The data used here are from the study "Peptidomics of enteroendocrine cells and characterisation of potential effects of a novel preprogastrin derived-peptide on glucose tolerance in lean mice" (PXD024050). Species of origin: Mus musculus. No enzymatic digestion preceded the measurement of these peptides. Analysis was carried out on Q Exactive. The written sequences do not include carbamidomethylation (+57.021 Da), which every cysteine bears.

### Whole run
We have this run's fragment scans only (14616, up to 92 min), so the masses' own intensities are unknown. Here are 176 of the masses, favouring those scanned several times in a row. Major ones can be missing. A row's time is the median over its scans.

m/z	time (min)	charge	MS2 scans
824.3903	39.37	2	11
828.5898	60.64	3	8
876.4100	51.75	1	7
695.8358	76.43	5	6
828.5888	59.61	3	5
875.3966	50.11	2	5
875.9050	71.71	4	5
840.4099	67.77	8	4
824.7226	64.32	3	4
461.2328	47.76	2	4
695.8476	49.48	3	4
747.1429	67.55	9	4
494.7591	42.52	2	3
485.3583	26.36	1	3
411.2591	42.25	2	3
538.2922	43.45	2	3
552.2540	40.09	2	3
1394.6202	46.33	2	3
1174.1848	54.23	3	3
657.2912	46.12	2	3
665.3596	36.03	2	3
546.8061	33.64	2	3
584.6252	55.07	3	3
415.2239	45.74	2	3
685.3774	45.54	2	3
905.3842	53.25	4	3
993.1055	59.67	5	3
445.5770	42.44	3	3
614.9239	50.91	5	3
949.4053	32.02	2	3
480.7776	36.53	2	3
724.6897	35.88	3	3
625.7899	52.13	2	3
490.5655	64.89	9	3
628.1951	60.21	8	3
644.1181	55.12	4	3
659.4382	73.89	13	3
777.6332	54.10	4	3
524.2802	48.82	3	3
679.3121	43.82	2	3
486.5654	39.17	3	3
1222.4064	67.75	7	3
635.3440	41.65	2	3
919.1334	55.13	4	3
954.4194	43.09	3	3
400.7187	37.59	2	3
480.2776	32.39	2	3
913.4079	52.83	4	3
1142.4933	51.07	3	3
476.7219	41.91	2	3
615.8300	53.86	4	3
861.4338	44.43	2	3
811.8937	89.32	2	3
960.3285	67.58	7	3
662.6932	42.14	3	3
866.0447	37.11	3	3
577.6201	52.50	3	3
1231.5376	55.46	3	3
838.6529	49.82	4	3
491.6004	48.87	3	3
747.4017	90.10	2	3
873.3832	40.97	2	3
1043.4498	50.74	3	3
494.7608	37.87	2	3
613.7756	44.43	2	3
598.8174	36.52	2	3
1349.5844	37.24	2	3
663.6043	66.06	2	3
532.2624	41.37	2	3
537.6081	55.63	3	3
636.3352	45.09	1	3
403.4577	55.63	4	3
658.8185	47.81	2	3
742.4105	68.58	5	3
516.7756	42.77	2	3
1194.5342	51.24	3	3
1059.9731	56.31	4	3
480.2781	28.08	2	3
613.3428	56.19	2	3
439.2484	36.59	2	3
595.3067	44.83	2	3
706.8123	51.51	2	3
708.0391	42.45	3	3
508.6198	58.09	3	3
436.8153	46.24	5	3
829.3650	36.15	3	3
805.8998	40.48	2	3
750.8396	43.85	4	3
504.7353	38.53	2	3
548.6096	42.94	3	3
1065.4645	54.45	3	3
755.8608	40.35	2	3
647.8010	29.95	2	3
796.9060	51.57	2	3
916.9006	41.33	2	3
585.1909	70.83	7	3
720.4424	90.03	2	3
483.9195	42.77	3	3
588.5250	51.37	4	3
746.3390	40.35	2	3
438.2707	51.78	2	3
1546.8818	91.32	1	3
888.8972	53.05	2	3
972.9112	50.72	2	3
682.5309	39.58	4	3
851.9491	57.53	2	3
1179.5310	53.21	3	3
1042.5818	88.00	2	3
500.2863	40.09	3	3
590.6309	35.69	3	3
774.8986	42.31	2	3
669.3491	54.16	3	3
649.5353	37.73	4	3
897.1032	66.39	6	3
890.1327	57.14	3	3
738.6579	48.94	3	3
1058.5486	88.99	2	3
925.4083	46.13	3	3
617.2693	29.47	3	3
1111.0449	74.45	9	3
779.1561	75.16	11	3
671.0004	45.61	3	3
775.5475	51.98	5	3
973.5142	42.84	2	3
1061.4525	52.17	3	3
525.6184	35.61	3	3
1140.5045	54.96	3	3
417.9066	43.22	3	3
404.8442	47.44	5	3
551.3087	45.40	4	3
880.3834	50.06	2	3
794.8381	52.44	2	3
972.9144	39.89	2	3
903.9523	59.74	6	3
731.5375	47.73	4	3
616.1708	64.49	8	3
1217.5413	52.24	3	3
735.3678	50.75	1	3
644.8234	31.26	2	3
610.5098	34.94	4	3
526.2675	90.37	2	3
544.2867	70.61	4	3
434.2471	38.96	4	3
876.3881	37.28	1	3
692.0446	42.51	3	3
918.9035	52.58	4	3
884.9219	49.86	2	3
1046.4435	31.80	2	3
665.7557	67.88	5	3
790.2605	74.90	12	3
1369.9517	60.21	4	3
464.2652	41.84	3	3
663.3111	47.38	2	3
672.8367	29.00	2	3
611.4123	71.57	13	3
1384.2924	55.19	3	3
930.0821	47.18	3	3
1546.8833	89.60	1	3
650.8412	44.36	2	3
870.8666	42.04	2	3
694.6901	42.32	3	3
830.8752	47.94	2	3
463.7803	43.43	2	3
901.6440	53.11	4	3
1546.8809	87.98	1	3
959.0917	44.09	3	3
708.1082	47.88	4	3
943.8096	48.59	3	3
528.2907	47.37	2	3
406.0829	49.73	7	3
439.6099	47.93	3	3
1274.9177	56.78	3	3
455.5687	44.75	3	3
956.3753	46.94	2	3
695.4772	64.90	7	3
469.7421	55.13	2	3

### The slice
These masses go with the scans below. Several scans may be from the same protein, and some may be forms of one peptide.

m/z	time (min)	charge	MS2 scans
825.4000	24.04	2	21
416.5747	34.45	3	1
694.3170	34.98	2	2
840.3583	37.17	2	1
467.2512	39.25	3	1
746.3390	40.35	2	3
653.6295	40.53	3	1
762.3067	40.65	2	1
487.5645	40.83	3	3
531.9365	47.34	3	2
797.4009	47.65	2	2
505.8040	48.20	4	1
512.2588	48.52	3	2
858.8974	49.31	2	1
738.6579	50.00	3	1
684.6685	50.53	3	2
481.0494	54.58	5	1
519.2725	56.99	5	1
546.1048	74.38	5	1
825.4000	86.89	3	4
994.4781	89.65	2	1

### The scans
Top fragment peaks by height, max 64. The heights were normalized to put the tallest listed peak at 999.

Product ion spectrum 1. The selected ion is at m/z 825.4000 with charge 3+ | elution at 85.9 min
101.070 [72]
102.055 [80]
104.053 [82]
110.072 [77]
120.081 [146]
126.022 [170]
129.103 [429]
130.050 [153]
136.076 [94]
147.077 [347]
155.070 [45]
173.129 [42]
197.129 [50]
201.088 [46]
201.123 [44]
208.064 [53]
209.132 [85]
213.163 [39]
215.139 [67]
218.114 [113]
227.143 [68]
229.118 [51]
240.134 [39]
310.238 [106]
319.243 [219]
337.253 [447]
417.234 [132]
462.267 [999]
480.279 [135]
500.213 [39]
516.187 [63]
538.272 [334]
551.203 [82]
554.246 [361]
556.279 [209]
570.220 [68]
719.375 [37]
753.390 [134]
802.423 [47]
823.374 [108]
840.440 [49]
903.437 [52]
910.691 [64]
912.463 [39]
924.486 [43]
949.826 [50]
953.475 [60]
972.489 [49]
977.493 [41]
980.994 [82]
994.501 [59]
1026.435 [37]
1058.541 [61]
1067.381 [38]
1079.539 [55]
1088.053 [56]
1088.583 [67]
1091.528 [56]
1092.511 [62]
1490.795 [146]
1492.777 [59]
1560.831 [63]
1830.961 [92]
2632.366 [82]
ID: unassigned

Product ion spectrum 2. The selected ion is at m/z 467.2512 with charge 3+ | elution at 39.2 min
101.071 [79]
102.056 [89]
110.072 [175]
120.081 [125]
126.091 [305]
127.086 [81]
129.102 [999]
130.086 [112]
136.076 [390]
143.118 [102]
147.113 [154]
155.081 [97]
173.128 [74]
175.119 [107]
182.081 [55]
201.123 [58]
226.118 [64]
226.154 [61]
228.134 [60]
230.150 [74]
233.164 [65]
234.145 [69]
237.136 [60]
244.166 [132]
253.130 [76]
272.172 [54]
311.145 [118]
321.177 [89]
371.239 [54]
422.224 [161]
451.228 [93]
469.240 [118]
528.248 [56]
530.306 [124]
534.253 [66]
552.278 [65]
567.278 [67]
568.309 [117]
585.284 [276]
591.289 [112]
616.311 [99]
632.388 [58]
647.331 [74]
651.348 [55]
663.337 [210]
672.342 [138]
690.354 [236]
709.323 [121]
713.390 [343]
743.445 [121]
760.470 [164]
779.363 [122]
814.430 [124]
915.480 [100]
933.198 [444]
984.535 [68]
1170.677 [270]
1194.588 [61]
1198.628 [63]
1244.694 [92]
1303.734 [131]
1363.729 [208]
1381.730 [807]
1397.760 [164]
ID: EGTKAVTKYTSSK
Est. probability: 0.99
Ion assignments:
147.113 y1 +K
234.145 y2 +S
321.177 y3 +S
422.224 y4 +T
585.284 y5 +Y
814.430 y7 +TK
984.535 y9 +AV
129.102 y1-H2O
130.086 y1-NH3
567.278 y5-H2O
469.240 b5-H2O
568.309 b6-H2O
102.056 a1
136.076 Imm-Y

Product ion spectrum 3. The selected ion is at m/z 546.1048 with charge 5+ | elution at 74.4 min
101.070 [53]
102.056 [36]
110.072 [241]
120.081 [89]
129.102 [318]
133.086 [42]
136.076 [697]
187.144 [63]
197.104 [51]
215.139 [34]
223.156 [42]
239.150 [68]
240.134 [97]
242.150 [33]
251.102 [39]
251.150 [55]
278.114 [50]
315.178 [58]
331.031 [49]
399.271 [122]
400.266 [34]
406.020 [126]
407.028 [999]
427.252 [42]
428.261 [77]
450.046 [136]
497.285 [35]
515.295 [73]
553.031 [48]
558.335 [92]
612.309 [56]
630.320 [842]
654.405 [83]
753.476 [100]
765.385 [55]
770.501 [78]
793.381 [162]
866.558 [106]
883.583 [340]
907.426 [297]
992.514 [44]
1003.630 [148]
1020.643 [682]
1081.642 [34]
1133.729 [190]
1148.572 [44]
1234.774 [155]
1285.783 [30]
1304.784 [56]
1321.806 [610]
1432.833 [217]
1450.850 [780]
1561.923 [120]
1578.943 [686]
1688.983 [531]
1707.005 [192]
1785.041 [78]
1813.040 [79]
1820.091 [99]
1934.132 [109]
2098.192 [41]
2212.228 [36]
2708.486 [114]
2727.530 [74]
ID: GRTLSDYNIQKESTLHLVLRLRGG
Est. probability: 0.98
Ion assignments:
770.501 y7
883.583 y8 +L
1020.643 y9 +H
1133.729 y10 +L
1234.774 y11 +T
1321.806 y12 +S
1450.850 y13 +E
1578.943 y14 +K
1707.005 y15 +Q
1820.091 y16 +I
1934.132 y17 +N
2212.228 y19 +DY
315.178 b3 +GRT
428.261 b4 +L
515.295 b5 +S
630.320 b6 +D
793.381 b7 +Y
907.426 b8 +N
1148.572 b10 +IQ
654.405 y6-NH3
753.476 y7-NH3
866.558 y8-NH3
1304.784 y12-NH3
1432.833 y13-H2O
1561.923 y14-NH3
1688.983 y15-H2O
197.104 b2-NH3
497.285 b5-H2O
612.309 b6-H2O
400.266 a4
765.385 a7
187.144 int TL-CO
215.139 int TL
223.156 int LH-CO
242.150 int IQ
251.150 int LH
278.114 int YN
101.070 Imm-Q
102.056 Imm-E
110.072 Imm-H
136.076 Imm-Y

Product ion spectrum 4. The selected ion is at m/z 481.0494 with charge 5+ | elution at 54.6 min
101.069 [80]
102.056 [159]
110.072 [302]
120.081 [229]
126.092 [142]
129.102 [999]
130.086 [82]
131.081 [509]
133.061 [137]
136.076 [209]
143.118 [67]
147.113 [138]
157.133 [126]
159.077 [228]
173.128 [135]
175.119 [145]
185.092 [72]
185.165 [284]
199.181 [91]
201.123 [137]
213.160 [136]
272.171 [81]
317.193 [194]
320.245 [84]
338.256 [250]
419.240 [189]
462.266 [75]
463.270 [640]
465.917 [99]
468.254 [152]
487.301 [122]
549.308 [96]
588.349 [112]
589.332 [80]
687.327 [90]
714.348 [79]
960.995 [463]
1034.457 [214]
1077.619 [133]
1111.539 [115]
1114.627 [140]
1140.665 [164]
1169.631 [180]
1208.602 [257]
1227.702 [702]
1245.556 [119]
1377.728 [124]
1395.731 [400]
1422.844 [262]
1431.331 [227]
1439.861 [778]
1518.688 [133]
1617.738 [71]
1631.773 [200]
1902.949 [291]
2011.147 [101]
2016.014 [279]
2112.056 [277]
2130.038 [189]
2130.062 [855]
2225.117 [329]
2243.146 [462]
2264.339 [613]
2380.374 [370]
ID: SALNFRETSPEQRGSEVHTKK
Est. probability: 0.90
Ion assignments:
147.113 y1 +K
126.092 y3(3+) +TK
1169.631 y10
1395.731 y12 +PE
465.917 y12(3+)
2016.014 y17
2130.062 y18 +N
2243.146 y19 +L
159.077 b2 +SA
129.102 y1-H2O
130.086 y1-NH3
1377.728 y12-H2O
2112.056 y18-H2O
2225.117 y19-H2O
131.081 a2
101.069 Imm-Q
102.056 Imm-E
110.072 Imm-H
120.081 Imm-F

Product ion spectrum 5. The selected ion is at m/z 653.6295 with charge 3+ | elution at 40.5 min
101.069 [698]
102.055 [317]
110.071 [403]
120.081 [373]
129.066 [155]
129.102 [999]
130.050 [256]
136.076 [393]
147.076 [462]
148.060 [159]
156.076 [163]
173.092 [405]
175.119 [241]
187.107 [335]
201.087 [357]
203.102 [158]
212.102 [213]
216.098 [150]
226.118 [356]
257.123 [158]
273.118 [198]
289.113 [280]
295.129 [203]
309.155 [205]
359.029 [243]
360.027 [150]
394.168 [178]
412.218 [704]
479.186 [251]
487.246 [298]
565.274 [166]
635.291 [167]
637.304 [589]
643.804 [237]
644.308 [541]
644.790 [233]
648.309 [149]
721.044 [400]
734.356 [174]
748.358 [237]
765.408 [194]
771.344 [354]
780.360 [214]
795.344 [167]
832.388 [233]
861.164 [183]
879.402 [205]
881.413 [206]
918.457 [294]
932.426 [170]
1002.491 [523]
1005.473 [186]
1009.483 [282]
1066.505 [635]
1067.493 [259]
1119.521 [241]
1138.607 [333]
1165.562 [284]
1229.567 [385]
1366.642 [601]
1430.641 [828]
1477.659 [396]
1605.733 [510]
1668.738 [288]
ID: SGQQQSNYGPM(+15.99)KGGSFGGR
Est. probability: 0.90
Ion assignments:
175.119 y1 +R
637.304 y7
1009.483 y10 +PM(+15.99)K
1066.505 y11 +G
1229.567 y12 +Y
1430.641 y14 +SN
273.118 b3 +SGQ
1165.562 y12-CH4SO
1366.642 y14-CH4SO
771.344 y15-NH3(2+)
1668.738 y16-H2O
101.069 Imm-Q
120.081 Imm-F
136.076 Imm-Y

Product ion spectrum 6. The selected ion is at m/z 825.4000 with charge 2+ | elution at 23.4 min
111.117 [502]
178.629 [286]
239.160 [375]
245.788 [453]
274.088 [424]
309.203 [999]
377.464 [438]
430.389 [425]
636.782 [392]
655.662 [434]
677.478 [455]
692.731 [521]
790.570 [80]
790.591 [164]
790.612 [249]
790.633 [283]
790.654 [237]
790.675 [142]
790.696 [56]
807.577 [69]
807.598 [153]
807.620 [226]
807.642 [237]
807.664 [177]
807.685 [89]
ID: none found

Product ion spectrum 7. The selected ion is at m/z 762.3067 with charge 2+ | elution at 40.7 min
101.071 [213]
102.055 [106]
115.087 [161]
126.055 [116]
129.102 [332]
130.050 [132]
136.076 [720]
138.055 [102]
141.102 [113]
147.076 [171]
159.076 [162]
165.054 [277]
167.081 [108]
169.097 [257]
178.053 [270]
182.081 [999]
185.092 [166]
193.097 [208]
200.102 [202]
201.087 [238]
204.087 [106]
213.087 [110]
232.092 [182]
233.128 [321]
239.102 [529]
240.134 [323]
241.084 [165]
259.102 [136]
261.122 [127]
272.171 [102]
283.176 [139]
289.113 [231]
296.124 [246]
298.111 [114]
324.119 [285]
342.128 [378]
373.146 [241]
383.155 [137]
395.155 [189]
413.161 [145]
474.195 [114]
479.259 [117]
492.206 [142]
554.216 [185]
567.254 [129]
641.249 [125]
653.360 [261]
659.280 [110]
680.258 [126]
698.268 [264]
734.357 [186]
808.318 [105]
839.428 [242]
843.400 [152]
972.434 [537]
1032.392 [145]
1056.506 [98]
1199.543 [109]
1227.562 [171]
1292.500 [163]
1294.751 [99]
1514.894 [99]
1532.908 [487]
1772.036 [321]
ID: SGSPYGGGYGSGGGSGGY
Est. probability: 0.99
Ion assignments:
182.081 y1 +Y
239.102 y2 +G
296.124 y3 +G
383.155 y4 +S
554.216 y7 +GGG
641.249 y8 +S
698.268 y9 +G
1032.392 y13
1292.500 y15 +PY
232.092 b3 +SGS
492.206 b5 +PY
680.258 y9-H2O
474.195 b5-H2O
808.318 b9-H2O
259.102 int GSGG
136.076 Imm-Y

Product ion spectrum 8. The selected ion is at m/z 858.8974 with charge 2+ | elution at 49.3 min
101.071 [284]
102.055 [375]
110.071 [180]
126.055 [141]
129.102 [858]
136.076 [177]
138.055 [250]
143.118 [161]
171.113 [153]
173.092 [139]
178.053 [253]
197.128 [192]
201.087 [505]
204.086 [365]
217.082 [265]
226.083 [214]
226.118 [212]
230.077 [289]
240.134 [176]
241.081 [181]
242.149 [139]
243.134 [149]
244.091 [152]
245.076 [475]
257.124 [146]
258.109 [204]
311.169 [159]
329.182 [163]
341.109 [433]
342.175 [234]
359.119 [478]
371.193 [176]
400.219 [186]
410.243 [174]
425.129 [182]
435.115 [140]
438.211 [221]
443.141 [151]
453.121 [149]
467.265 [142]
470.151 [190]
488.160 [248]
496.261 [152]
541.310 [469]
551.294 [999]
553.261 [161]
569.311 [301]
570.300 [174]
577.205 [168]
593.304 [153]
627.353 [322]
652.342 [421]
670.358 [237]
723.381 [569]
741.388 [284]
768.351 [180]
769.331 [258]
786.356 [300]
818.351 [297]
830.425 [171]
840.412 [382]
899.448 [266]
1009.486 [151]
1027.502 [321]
ID: LAQQESEIAGIENDEA
Est. probability: 0.90
Ion assignments:
577.205 y5
818.351 y8 +AGI
786.356 b7
899.448 b8 +I
1027.502 b10 +AG
201.087 y2-H2O
553.261 b5-NH3
768.351 b7-H2O
769.331 b7-NH3
1009.486 b10-H2O
101.071 Imm-Q
102.055 Imm-E

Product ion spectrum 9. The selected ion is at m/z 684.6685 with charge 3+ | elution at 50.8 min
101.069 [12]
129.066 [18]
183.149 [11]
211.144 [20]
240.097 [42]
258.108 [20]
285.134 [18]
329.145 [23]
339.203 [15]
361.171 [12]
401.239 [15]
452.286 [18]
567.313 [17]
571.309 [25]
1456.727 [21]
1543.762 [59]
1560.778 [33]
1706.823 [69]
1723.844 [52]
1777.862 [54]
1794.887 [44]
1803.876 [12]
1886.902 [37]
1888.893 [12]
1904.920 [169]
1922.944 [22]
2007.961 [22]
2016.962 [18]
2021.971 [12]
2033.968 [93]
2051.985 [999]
ID: (+42.01)-SQAYSSSQRVSSYRRTF
Est. probability: 0.90
Ion assignments:
1560.778 y13
1723.844 y14 +Y
1794.887 y15 +A
1922.944 y16 +Q
258.108 b2 +(+42.01)-SQ
329.145 b3 +A
1886.902 b16
1456.727 y12-NH3
1543.762 y13-NH3
1706.823 y14-NH3
1777.862 y15-NH3
1904.920 y16-H2O
240.097 b2-H2O
2051.985 parent

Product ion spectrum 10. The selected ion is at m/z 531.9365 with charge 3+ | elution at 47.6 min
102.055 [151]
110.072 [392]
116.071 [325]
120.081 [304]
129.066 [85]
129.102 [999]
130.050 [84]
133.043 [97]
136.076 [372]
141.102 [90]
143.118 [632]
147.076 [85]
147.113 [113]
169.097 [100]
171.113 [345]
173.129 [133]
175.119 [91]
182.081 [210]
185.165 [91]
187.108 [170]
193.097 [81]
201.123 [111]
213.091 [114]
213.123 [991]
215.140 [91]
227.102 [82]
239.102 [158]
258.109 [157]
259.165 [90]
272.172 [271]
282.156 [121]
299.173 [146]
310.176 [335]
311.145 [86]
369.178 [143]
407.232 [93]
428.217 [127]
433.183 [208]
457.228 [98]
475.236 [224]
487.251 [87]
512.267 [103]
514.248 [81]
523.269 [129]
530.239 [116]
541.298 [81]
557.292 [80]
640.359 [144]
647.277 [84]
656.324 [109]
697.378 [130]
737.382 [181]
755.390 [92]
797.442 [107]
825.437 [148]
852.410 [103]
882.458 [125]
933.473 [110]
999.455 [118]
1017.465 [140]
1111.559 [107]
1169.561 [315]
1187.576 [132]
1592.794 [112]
ID: AVQELDVKCSGPPPP
Est. probability: 0.99
Ion assignments:
116.071 y1 +P
213.123 y2 +P
310.176 y3 +P
407.232 y4 +P
475.236 y13(3+)
171.113 b2 +AV
299.173 b3 +Q
428.217 b4 +E
541.298 b5 +L
656.324 b6 +D
755.390 b7 +V
1187.576 b11
737.382 b7-H2O
1169.561 b11-H2O
143.118 a2
433.183 int KCSG
457.228 int ELDV
102.055 Imm-E
133.043 Imm-C(cam)

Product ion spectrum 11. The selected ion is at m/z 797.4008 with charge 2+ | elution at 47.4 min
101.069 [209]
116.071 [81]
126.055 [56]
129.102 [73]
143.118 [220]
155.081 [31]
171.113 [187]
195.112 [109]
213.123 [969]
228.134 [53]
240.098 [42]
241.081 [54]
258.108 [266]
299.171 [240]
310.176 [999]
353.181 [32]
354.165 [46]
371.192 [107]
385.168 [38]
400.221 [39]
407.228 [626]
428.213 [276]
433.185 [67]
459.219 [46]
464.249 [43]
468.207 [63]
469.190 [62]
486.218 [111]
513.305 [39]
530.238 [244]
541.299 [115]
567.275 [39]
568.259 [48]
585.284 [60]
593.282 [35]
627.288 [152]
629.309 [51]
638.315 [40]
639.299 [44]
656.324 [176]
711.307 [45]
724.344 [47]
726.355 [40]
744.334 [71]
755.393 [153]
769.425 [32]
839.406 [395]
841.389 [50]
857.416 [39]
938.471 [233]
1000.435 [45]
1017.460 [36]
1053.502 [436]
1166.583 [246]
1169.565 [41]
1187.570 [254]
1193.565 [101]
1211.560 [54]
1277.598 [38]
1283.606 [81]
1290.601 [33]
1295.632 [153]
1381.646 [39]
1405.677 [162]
The same neutral mass as scan 10, in a different charge state and at about the same time. The peaks in common include that scan's b5, b6, b7, b11, y1, y2, y3 and y4.
ID: AVQELDVKCSGPPPP
Est. probability: 0.99
Ion assignments:
116.071 y1 +P
213.123 y2 +P
310.176 y3 +P
407.228 y4 +P
464.249 y5 +G
711.307 y7 +CS
839.406 y8 +K
938.471 y9 +V
1053.502 y10 +D
1166.583 y11 +L
1295.632 y12 +E
171.113 b2 +AV
299.171 b3 +Q
428.213 b4 +E
541.299 b5 +L
656.324 b6 +D
755.393 b7 +V
1187.570 b11
195.112 y2-H2O
1405.677 y13-H2O
638.315 b6-H2O
639.299 b6-NH3
1169.565 b11-H2O
585.284 b11-H2O(2+)
143.118 a2
400.221 a4
513.305 a5
155.081 int GP
228.134 int VQ
240.098 int QE-H2O
258.108 int QE
353.181 int QEL-H2O
371.192 int QEL
433.185 int KCSG
486.218 int QELD
101.069 Imm-Q

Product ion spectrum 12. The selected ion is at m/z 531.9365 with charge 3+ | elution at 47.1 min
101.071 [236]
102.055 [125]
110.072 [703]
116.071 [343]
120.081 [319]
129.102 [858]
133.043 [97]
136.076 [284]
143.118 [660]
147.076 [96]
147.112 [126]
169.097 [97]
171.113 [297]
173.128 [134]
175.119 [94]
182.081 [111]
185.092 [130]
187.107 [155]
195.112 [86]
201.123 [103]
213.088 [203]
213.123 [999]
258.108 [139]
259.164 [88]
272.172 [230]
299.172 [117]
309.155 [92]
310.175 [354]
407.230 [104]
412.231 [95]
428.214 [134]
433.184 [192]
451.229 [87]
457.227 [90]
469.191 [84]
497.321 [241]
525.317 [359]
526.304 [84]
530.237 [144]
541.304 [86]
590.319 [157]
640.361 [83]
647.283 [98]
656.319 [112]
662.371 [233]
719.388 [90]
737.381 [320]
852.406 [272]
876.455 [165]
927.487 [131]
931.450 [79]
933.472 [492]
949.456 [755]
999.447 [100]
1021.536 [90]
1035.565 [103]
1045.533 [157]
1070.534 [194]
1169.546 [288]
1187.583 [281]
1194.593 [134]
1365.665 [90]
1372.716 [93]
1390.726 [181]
The same precursor as scan 10. Recurring here: that scan's b4, b5, b6, b11, y1, y2, y3 and y4.
ID: AVQELDVKCSGPPPP
Est. probability: 0.99
Ion assignments:
116.071 y1 +P
213.123 y2 +P
310.175 y3 +P
407.230 y4 +P
171.113 b2 +AV
299.172 b3 +Q
428.214 b4 +E
541.304 b5 +L
656.319 b6 +D
1187.583 b11
195.112 y2-H2O
737.381 b7-H2O
1169.546 b11-H2O
143.118 a2
433.184 int KCSG
457.227 int ELDV
101.071 Imm-Q
102.055 Imm-E
133.043 Imm-C(cam)

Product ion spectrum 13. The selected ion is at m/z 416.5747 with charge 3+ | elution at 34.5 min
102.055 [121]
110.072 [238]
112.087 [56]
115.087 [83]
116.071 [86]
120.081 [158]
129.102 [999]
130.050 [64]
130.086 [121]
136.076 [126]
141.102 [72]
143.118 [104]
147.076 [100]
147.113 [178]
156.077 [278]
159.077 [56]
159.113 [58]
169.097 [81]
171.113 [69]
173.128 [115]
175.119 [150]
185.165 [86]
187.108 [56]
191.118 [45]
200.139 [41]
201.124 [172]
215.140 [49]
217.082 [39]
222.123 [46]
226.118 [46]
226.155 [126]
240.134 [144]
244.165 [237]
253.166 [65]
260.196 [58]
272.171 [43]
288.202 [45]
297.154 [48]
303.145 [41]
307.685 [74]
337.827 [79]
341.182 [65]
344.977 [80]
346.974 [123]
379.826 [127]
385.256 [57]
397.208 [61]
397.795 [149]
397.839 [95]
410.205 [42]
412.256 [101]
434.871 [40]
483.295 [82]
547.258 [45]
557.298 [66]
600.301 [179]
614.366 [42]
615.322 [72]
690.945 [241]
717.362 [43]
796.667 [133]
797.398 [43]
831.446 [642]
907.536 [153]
ID: (-17.03)-QKTPAQKAPAPK
Est. probability: 0.90
Ion assignments:
147.113 y1 +K
244.165 y2 +P
412.256 y4 +PA
483.295 y5 +A
907.536 y9
240.134 b2 +(-17.03)-QK
341.182 b3 +T
129.102 y1-H2O
130.086 y1-NH3
226.155 y2-H2O
222.123 b2-H2O

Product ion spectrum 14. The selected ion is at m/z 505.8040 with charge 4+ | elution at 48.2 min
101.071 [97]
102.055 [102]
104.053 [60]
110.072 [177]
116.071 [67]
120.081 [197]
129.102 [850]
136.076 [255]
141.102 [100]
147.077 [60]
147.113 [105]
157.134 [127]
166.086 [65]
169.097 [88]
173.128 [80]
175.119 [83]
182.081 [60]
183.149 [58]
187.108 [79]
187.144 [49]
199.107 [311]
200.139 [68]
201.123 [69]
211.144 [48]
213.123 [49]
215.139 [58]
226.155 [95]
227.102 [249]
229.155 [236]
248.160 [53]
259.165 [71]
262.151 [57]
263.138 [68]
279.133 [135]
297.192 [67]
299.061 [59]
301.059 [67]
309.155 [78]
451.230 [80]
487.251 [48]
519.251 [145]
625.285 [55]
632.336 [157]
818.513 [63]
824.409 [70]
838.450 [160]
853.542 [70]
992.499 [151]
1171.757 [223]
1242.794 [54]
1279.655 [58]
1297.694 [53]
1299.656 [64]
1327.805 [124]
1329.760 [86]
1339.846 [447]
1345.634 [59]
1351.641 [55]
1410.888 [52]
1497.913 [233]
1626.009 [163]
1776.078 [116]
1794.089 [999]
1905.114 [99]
ID: PEPAKSAPAPKKGSKKAVTK
Est. probability: 0.99
Ion assignments:
147.113 y1 +K
248.160 y2 +T
818.513 y8
1171.757 y11 +PKK
1242.794 y12 +A
1339.846 y13 +P
1410.888 y14 +A
1497.913 y15 +S
1626.009 y16 +K
1794.089 y18 +PA
227.102 b2 +PE
262.151 b5(2+) +PAK
129.102 y1-H2O
116.071 y2-NH3(2+)
201.123 y4-NH3(2+)
1776.078 y18-H2O
1905.114 y19-H2O
199.107 a2
297.192 int PAK
102.055 Imm-E

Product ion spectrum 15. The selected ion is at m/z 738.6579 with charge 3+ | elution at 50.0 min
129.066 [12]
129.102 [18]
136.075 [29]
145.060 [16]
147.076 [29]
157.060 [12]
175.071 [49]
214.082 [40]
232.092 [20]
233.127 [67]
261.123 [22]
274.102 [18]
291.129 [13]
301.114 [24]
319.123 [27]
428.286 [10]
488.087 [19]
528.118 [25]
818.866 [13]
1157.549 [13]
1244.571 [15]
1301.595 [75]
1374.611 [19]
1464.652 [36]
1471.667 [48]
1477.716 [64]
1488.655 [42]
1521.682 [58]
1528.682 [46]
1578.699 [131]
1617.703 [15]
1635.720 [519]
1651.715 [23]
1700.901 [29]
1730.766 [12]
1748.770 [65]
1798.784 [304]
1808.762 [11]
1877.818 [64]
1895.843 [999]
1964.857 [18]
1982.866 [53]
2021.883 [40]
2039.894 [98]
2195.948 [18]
ID: SSGSPYGGGYGSGGGSGGYGSRRF
Est. probability: 0.90
Ion assignments:
1157.549 y12
1244.571 y13 +S
1301.595 y14 +G
1464.652 y15 +Y
1521.682 y16 +G
1578.699 y17 +G
1635.720 y18 +G
1798.784 y19 +Y
1895.843 y20 +P
1982.866 y21 +S
2039.894 y22 +G
175.071 b2 +SS
232.092 b3 +G
319.123 b4 +S
1617.703 y18-H2O
1877.818 y20-H2O
1964.857 y21-H2O
2021.883 y22-H2O
157.060 b2-H2O
214.082 b3-H2O
301.114 b4-H2O
147.076 a2
291.129 a4
145.060 int SG
233.127 int PY-CO
261.123 int PY
136.075 Imm-Y

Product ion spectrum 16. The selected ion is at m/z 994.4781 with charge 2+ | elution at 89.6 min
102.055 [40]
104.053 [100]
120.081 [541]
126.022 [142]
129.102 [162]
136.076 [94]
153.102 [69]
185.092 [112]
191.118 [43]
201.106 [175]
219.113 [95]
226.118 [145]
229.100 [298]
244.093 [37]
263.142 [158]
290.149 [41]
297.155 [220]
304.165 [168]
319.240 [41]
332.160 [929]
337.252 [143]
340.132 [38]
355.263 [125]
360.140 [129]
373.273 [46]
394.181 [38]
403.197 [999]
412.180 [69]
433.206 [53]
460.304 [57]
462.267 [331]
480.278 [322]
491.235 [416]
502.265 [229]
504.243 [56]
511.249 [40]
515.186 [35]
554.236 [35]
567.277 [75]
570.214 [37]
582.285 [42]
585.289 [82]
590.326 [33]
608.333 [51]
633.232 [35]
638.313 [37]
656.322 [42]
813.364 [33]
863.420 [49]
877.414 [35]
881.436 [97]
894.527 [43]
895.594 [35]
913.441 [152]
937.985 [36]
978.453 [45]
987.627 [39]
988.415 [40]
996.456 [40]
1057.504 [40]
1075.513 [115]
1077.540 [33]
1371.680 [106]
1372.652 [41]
ID: (+42.01)-AAFAVDPQAPTLGSEPMML
Est. probability: 0.99
Ion assignments:
263.142 y2 +ML
394.181 y3 +M
491.235 y4 +P
877.414 y8
978.453 y9 +T
1075.513 y10 +P
185.092 b2 +(+42.01)-AA
332.160 b3 +F
403.197 b4 +A
502.265 b5 +V
913.441 b9
1057.504 y10-H2O
304.165 a3
191.118 int AF-CO
201.106 int PM-CO
219.113 int AF
226.118 int PQ
229.100 int PM
290.149 int AFA
297.155 int PQA
360.140 int PMM
412.180 int DPQA
433.206 int FAVD
585.289 int PTLGSE
102.055 Imm-E
104.053 Imm-M
120.081 Imm-F

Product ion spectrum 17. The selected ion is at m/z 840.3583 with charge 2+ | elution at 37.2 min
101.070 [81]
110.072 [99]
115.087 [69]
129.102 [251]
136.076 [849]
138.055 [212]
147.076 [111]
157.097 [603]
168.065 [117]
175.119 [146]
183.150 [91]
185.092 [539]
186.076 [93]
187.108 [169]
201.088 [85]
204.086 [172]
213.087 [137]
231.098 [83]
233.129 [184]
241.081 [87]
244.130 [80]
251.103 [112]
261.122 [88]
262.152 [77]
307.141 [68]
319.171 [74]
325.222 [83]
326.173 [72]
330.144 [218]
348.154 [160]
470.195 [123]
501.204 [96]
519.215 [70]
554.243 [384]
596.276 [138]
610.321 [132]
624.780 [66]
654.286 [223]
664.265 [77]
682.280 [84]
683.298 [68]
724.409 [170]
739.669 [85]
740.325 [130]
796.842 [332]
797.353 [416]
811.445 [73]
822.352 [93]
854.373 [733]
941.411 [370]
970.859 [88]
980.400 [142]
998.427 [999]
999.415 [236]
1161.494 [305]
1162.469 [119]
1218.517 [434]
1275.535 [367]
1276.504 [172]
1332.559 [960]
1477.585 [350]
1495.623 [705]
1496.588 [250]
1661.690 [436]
ID: SPYGGGYGSGGGSGGYGSR
Est. probability: 0.99
Ion assignments:
175.119 y1 +R
262.152 y2 +S
319.171 y3 +G
596.276 y6 +GGY
683.298 y7 +S
740.325 y8 +G
797.353 y9 +G
854.373 y10 +G
941.411 y11 +S
998.427 y12 +G
1161.494 y13 +Y
1218.517 y14 +G
1275.535 y15 +G
1332.559 y16 +G
1495.623 y17 +Y
796.842 y18(2+) +P
185.092 b2 +SP
348.154 b3 +Y
519.215 b6 +GGG
682.280 b7 +Y
980.400 y12-H2O
1477.585 y17-H2O
330.144 b3-H2O
501.204 b6-H2O
664.265 b7-H2O
157.097 a2
654.286 a7
233.129 int PY-CO
261.122 int PY
136.076 Imm-Y

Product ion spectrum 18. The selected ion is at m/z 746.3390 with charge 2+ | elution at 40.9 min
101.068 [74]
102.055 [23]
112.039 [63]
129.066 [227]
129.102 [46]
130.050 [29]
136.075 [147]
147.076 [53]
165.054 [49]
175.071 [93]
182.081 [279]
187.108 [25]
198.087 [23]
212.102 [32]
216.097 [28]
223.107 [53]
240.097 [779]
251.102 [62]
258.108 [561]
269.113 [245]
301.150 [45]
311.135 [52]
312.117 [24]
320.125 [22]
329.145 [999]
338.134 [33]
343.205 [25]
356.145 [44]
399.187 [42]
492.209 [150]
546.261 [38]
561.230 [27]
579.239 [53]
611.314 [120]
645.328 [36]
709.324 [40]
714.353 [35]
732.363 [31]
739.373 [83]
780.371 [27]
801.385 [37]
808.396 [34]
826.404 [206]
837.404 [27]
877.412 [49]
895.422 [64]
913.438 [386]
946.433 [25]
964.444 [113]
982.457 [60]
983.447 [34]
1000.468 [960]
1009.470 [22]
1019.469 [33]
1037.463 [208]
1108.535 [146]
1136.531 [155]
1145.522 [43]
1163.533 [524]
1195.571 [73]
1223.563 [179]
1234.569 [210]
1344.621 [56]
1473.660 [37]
Relative to scan 9, the neutral mass is about 560.32 Da lighter. The peaks in common include scan 9's b2 and b3. Shifted by that mass: that scan's y13 to 1000.468 (y9 here), y14 to 1163.533 (y10 here), y15 to 1234.569 (y11 here).
ID: (+42.01)-SQAYSSSQRVSSY
Est. probability: 0.99
Ion assignments:
182.081 y1 +Y
269.113 y2 +S
356.145 y3 +S
611.314 y5 +RV
739.373 y6 +Q
826.404 y7 +S
913.438 y8 +S
1000.468 y9 +S
1163.533 y10 +Y
1234.569 y11 +A
130.050 b1 +(+42.01)-S
258.108 b2 +Q
329.145 b3 +A
492.209 b4 +Y
579.239 b5 +S
1037.463 b9
1136.531 b10 +V
1223.563 b11 +S
251.102 y2-H2O
338.134 y3-H2O
808.396 y7-H2O
895.422 y8-H2O
982.457 y9-H2O
983.447 y9-NH3
1145.522 y10-H2O
1344.621 y12-H2O
240.097 b2-H2O
311.135 b3-H2O
312.117 b3-NH3
561.230 b5-H2O
102.055 a1
301.150 a3
1009.470 a9
1108.535 a10
1195.571 a11
147.076 int SS-CO
175.071 int SS
187.108 int VS
198.087 int SQ-H2O
216.097 int SQ
136.075 Imm-Y

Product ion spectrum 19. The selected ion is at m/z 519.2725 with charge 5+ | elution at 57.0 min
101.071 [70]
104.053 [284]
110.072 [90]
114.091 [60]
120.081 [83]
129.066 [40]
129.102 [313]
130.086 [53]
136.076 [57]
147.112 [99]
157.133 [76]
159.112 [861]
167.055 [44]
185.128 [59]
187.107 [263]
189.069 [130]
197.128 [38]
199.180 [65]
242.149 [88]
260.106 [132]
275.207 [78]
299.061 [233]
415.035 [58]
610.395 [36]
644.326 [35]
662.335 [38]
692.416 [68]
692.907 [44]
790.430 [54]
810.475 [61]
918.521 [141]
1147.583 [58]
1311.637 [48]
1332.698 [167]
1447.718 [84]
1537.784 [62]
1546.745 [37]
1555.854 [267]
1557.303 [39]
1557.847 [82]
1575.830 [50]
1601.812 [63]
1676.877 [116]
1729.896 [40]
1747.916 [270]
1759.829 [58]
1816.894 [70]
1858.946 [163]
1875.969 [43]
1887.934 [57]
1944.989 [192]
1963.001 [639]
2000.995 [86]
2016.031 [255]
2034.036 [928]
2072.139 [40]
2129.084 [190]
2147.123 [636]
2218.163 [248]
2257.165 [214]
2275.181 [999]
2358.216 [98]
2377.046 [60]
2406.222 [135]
ID: SVMGALASQATKDGKNDKKEEEKK
Est. probability: 0.99
Ion assignments:
147.112 y1 +K
275.207 y2 +K
662.335 y5 +EEE
790.430 y6 +K
918.521 y7 +K
1147.583 y9 +ND
1332.698 y11 +GK
1575.830 y13 +KD
1676.877 y14 +T
1747.916 y15 +A
1875.969 y16 +Q
1963.001 y17 +S
2034.036 y18 +A
2147.123 y19 +L
2218.163 y20 +A
2275.181 y21 +G
2406.222 y22 +M
187.107 b2 +SV
129.102 y1-H2O
130.086 y1-NH3
1729.896 y15-H2O
1858.946 y16-NH3
1944.989 y17-H2O
2016.031 y18-H2O
2257.165 y21-H2O
159.112 a2
129.066 int GA
157.133 int AL-CO
185.128 int AL
189.069 int MG
242.149 int GAL
260.106 int MGA
101.071 Imm-Q
104.053 Imm-M

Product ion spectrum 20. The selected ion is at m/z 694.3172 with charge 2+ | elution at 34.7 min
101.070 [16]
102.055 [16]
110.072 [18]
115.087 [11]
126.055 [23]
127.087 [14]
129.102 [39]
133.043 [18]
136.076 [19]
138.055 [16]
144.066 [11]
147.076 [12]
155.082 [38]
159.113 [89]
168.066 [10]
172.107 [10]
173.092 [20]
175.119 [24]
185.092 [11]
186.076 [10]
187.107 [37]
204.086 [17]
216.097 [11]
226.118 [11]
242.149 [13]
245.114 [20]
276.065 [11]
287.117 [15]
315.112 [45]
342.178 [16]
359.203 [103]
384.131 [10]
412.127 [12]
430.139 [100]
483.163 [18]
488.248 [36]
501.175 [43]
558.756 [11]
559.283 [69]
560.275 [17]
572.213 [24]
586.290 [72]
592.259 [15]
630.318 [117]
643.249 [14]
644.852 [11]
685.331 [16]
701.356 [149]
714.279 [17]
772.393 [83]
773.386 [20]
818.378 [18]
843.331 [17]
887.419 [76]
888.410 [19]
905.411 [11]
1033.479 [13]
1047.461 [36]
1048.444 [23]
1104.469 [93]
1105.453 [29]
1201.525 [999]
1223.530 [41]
ID: SVPGCDAAAAEPSR
Est. probability: 0.99
Ion assignments:
175.119 y1 +R
359.203 y3 +PS
488.248 y4 +E
559.283 y5 +A
630.318 y6 +A
701.356 y7 +A
772.393 y8 +A
887.419 y9 +D
1104.469 y11 +GC
1201.525 y12 +P
187.107 b2 +SV
342.178 y3-NH3
592.259 y12-H2O(2+)
159.113 a2
127.087 int PG-CO
155.082 int PG
185.092 int PS
276.065 int CD
315.112 int PGC
430.139 int PGCD
501.175 int PGCDA
572.213 int PGCDAA
102.055 Imm-E
133.043 Imm-C(cam)

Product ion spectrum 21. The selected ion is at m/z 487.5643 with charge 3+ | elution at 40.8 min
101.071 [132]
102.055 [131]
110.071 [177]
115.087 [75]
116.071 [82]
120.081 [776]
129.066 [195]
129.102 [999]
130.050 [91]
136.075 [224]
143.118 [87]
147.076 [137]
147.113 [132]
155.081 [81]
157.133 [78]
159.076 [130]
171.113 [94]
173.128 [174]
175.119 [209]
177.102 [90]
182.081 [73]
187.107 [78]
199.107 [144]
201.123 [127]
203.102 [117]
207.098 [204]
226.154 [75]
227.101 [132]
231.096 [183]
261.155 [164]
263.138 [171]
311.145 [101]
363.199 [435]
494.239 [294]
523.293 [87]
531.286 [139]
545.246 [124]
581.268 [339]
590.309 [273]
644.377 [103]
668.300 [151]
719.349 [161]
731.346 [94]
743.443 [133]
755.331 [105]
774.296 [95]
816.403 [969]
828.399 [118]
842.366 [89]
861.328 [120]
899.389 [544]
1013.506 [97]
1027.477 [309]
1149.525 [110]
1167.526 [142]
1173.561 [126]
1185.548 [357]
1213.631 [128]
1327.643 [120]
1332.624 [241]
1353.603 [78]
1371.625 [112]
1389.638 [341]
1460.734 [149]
ID: AGFGTKGSSSSMTSR
Est. probability: 0.99
Ion assignments:
175.119 y1 +R
363.199 y3 +TS
494.239 y4 +M
581.268 y5 +S
668.300 y6 +S
755.331 y7 +S
842.366 y8 +S
899.389 y9 +G
1027.477 y10 +K
1185.548 y12 +GT
1332.624 y13 +F
1389.638 y14 +G
129.066 b2 +AG
1167.526 y12-H2O
1371.625 y14-H2O
101.071 a2
120.081 Imm-F

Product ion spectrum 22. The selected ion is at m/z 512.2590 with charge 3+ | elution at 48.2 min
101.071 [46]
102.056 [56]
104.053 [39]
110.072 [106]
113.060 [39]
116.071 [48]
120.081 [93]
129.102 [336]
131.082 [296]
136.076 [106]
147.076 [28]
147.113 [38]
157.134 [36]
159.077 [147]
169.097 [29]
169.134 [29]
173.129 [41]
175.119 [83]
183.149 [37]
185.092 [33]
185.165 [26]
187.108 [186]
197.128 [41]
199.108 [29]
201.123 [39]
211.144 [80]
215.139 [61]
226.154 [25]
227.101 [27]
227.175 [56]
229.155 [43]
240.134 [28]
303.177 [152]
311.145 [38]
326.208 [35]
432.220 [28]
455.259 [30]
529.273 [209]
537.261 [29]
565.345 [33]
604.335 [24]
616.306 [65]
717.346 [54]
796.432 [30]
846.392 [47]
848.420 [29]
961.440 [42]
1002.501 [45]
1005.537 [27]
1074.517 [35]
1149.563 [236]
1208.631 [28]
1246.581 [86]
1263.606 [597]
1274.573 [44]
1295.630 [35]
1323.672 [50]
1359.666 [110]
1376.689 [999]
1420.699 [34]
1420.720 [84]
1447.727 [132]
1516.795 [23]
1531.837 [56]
Compared with scan 4, the neutral mass is about 866.46 Da lighter. Shared peaks include that scan's b2. Moved by the same mass: scan 4's y10 to 303.177 (y2 here), y12 to 529.273 (y4 here), y17 to 1149.563 (y9 here), y18 to 1263.606 (y10 here), y19 to 1376.689 (y11 here).
ID: SALNFRETSPEQR
Est. probability: 0.99
Ion assignments:
175.119 y1 +R
303.177 y2 +Q
432.220 y3 +E
529.273 y4 +P
616.306 y5 +S
717.346 y6 +T
846.392 y7 +E
1002.501 y8 +R
1149.563 y9 +F
1263.606 y10 +N
1376.689 y11 +L
1447.727 y12 +A
159.077 b2 +SA
1246.581 y10-NH3
1359.666 y11-NH3
131.082 a2
185.092 int SP
199.108 int PE-CO
227.101 int PE
101.071 Imm-Q
102.056 Imm-E
120.081 Imm-F

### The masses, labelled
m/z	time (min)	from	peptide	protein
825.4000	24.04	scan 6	not assigned	-
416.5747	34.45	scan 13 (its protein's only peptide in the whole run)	(-17.03)-QKTPAQKAPAPK	Rpl14 (rests on one peptide)
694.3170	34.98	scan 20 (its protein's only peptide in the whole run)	SVPGCDAAAAEPSR	Nsun2 (rests on one peptide)
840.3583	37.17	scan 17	SPYGGGYGSGGGSGGYGSR	Hnrnpa3
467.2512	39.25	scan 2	EGTKAVTKYTSSK	H2bc4 (or a close relative)
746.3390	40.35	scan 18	(+42.01)-SQAYSSSQRVSSY	Des
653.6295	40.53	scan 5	SGQQQSNYGPM(+15.99)KGGSFGGR	Hnrnpa3
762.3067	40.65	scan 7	SGSPYGGGYGSGGGSGGY	Hnrnpa3
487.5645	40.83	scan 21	AGFGTKGSSSSMTSR	Des
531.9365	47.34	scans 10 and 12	AVQELDVKCSGPPPP	Ig-like domain-containing protein (Q9DCD9)
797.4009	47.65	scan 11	AVQELDVKCSGPPPP	Ig-like domain-containing protein (Q9DCD9)
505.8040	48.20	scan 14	PEPAKSAPAPKKGSKKAVTK	H2bc4 (or a close relative)
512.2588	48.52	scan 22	SALNFRETSPEQR	Des
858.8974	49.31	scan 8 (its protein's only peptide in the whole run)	LAQQESEIAGIENDEA	Clta (rests on one peptide)
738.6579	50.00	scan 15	SSGSPYGGGYGSGGGSGGYGSRRF	Hnrnpa3
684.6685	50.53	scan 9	(+42.01)-SQAYSSSQRVSSYRRTF	Des
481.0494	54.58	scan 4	SALNFRETSPEQRGSEVHTKK	Des
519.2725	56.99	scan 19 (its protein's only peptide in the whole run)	SVMGALASQATKDGKNDKKEEEKK	Psmd4 (rests on one peptide)
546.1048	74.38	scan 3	GRTLSDYNIQKESTLHLVLRLRGG	Rps27a (or a close relative)
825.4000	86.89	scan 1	not assigned	-
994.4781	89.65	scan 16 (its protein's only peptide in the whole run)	(+42.01)-AAFAVDPQAPTLGSEPMML	Nup35 (rests on one peptide)

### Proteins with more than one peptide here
- Scans 2 and 14: 2 peptides of Histone H2B type 1-C/E/G (H2bc4, Q6ZWY9). These scans cover residues 2-21 and 114-126 of its 126 residues. Each could also come from a close relative.
- Scans 4, 9, 18, 21 and 22: 5 peptides of Desmin (Des, P31001). These scans cover residues 2-18, 38-52 and 423-443 of its 469 residues.
- Scans 5, 7, 15 and 17: 4 peptides of Heterogeneous nuclear ribonucleoprotein A3 (Hnrnpa3, Q8BG05). These scans cover residues 337-379 of its 379 residues.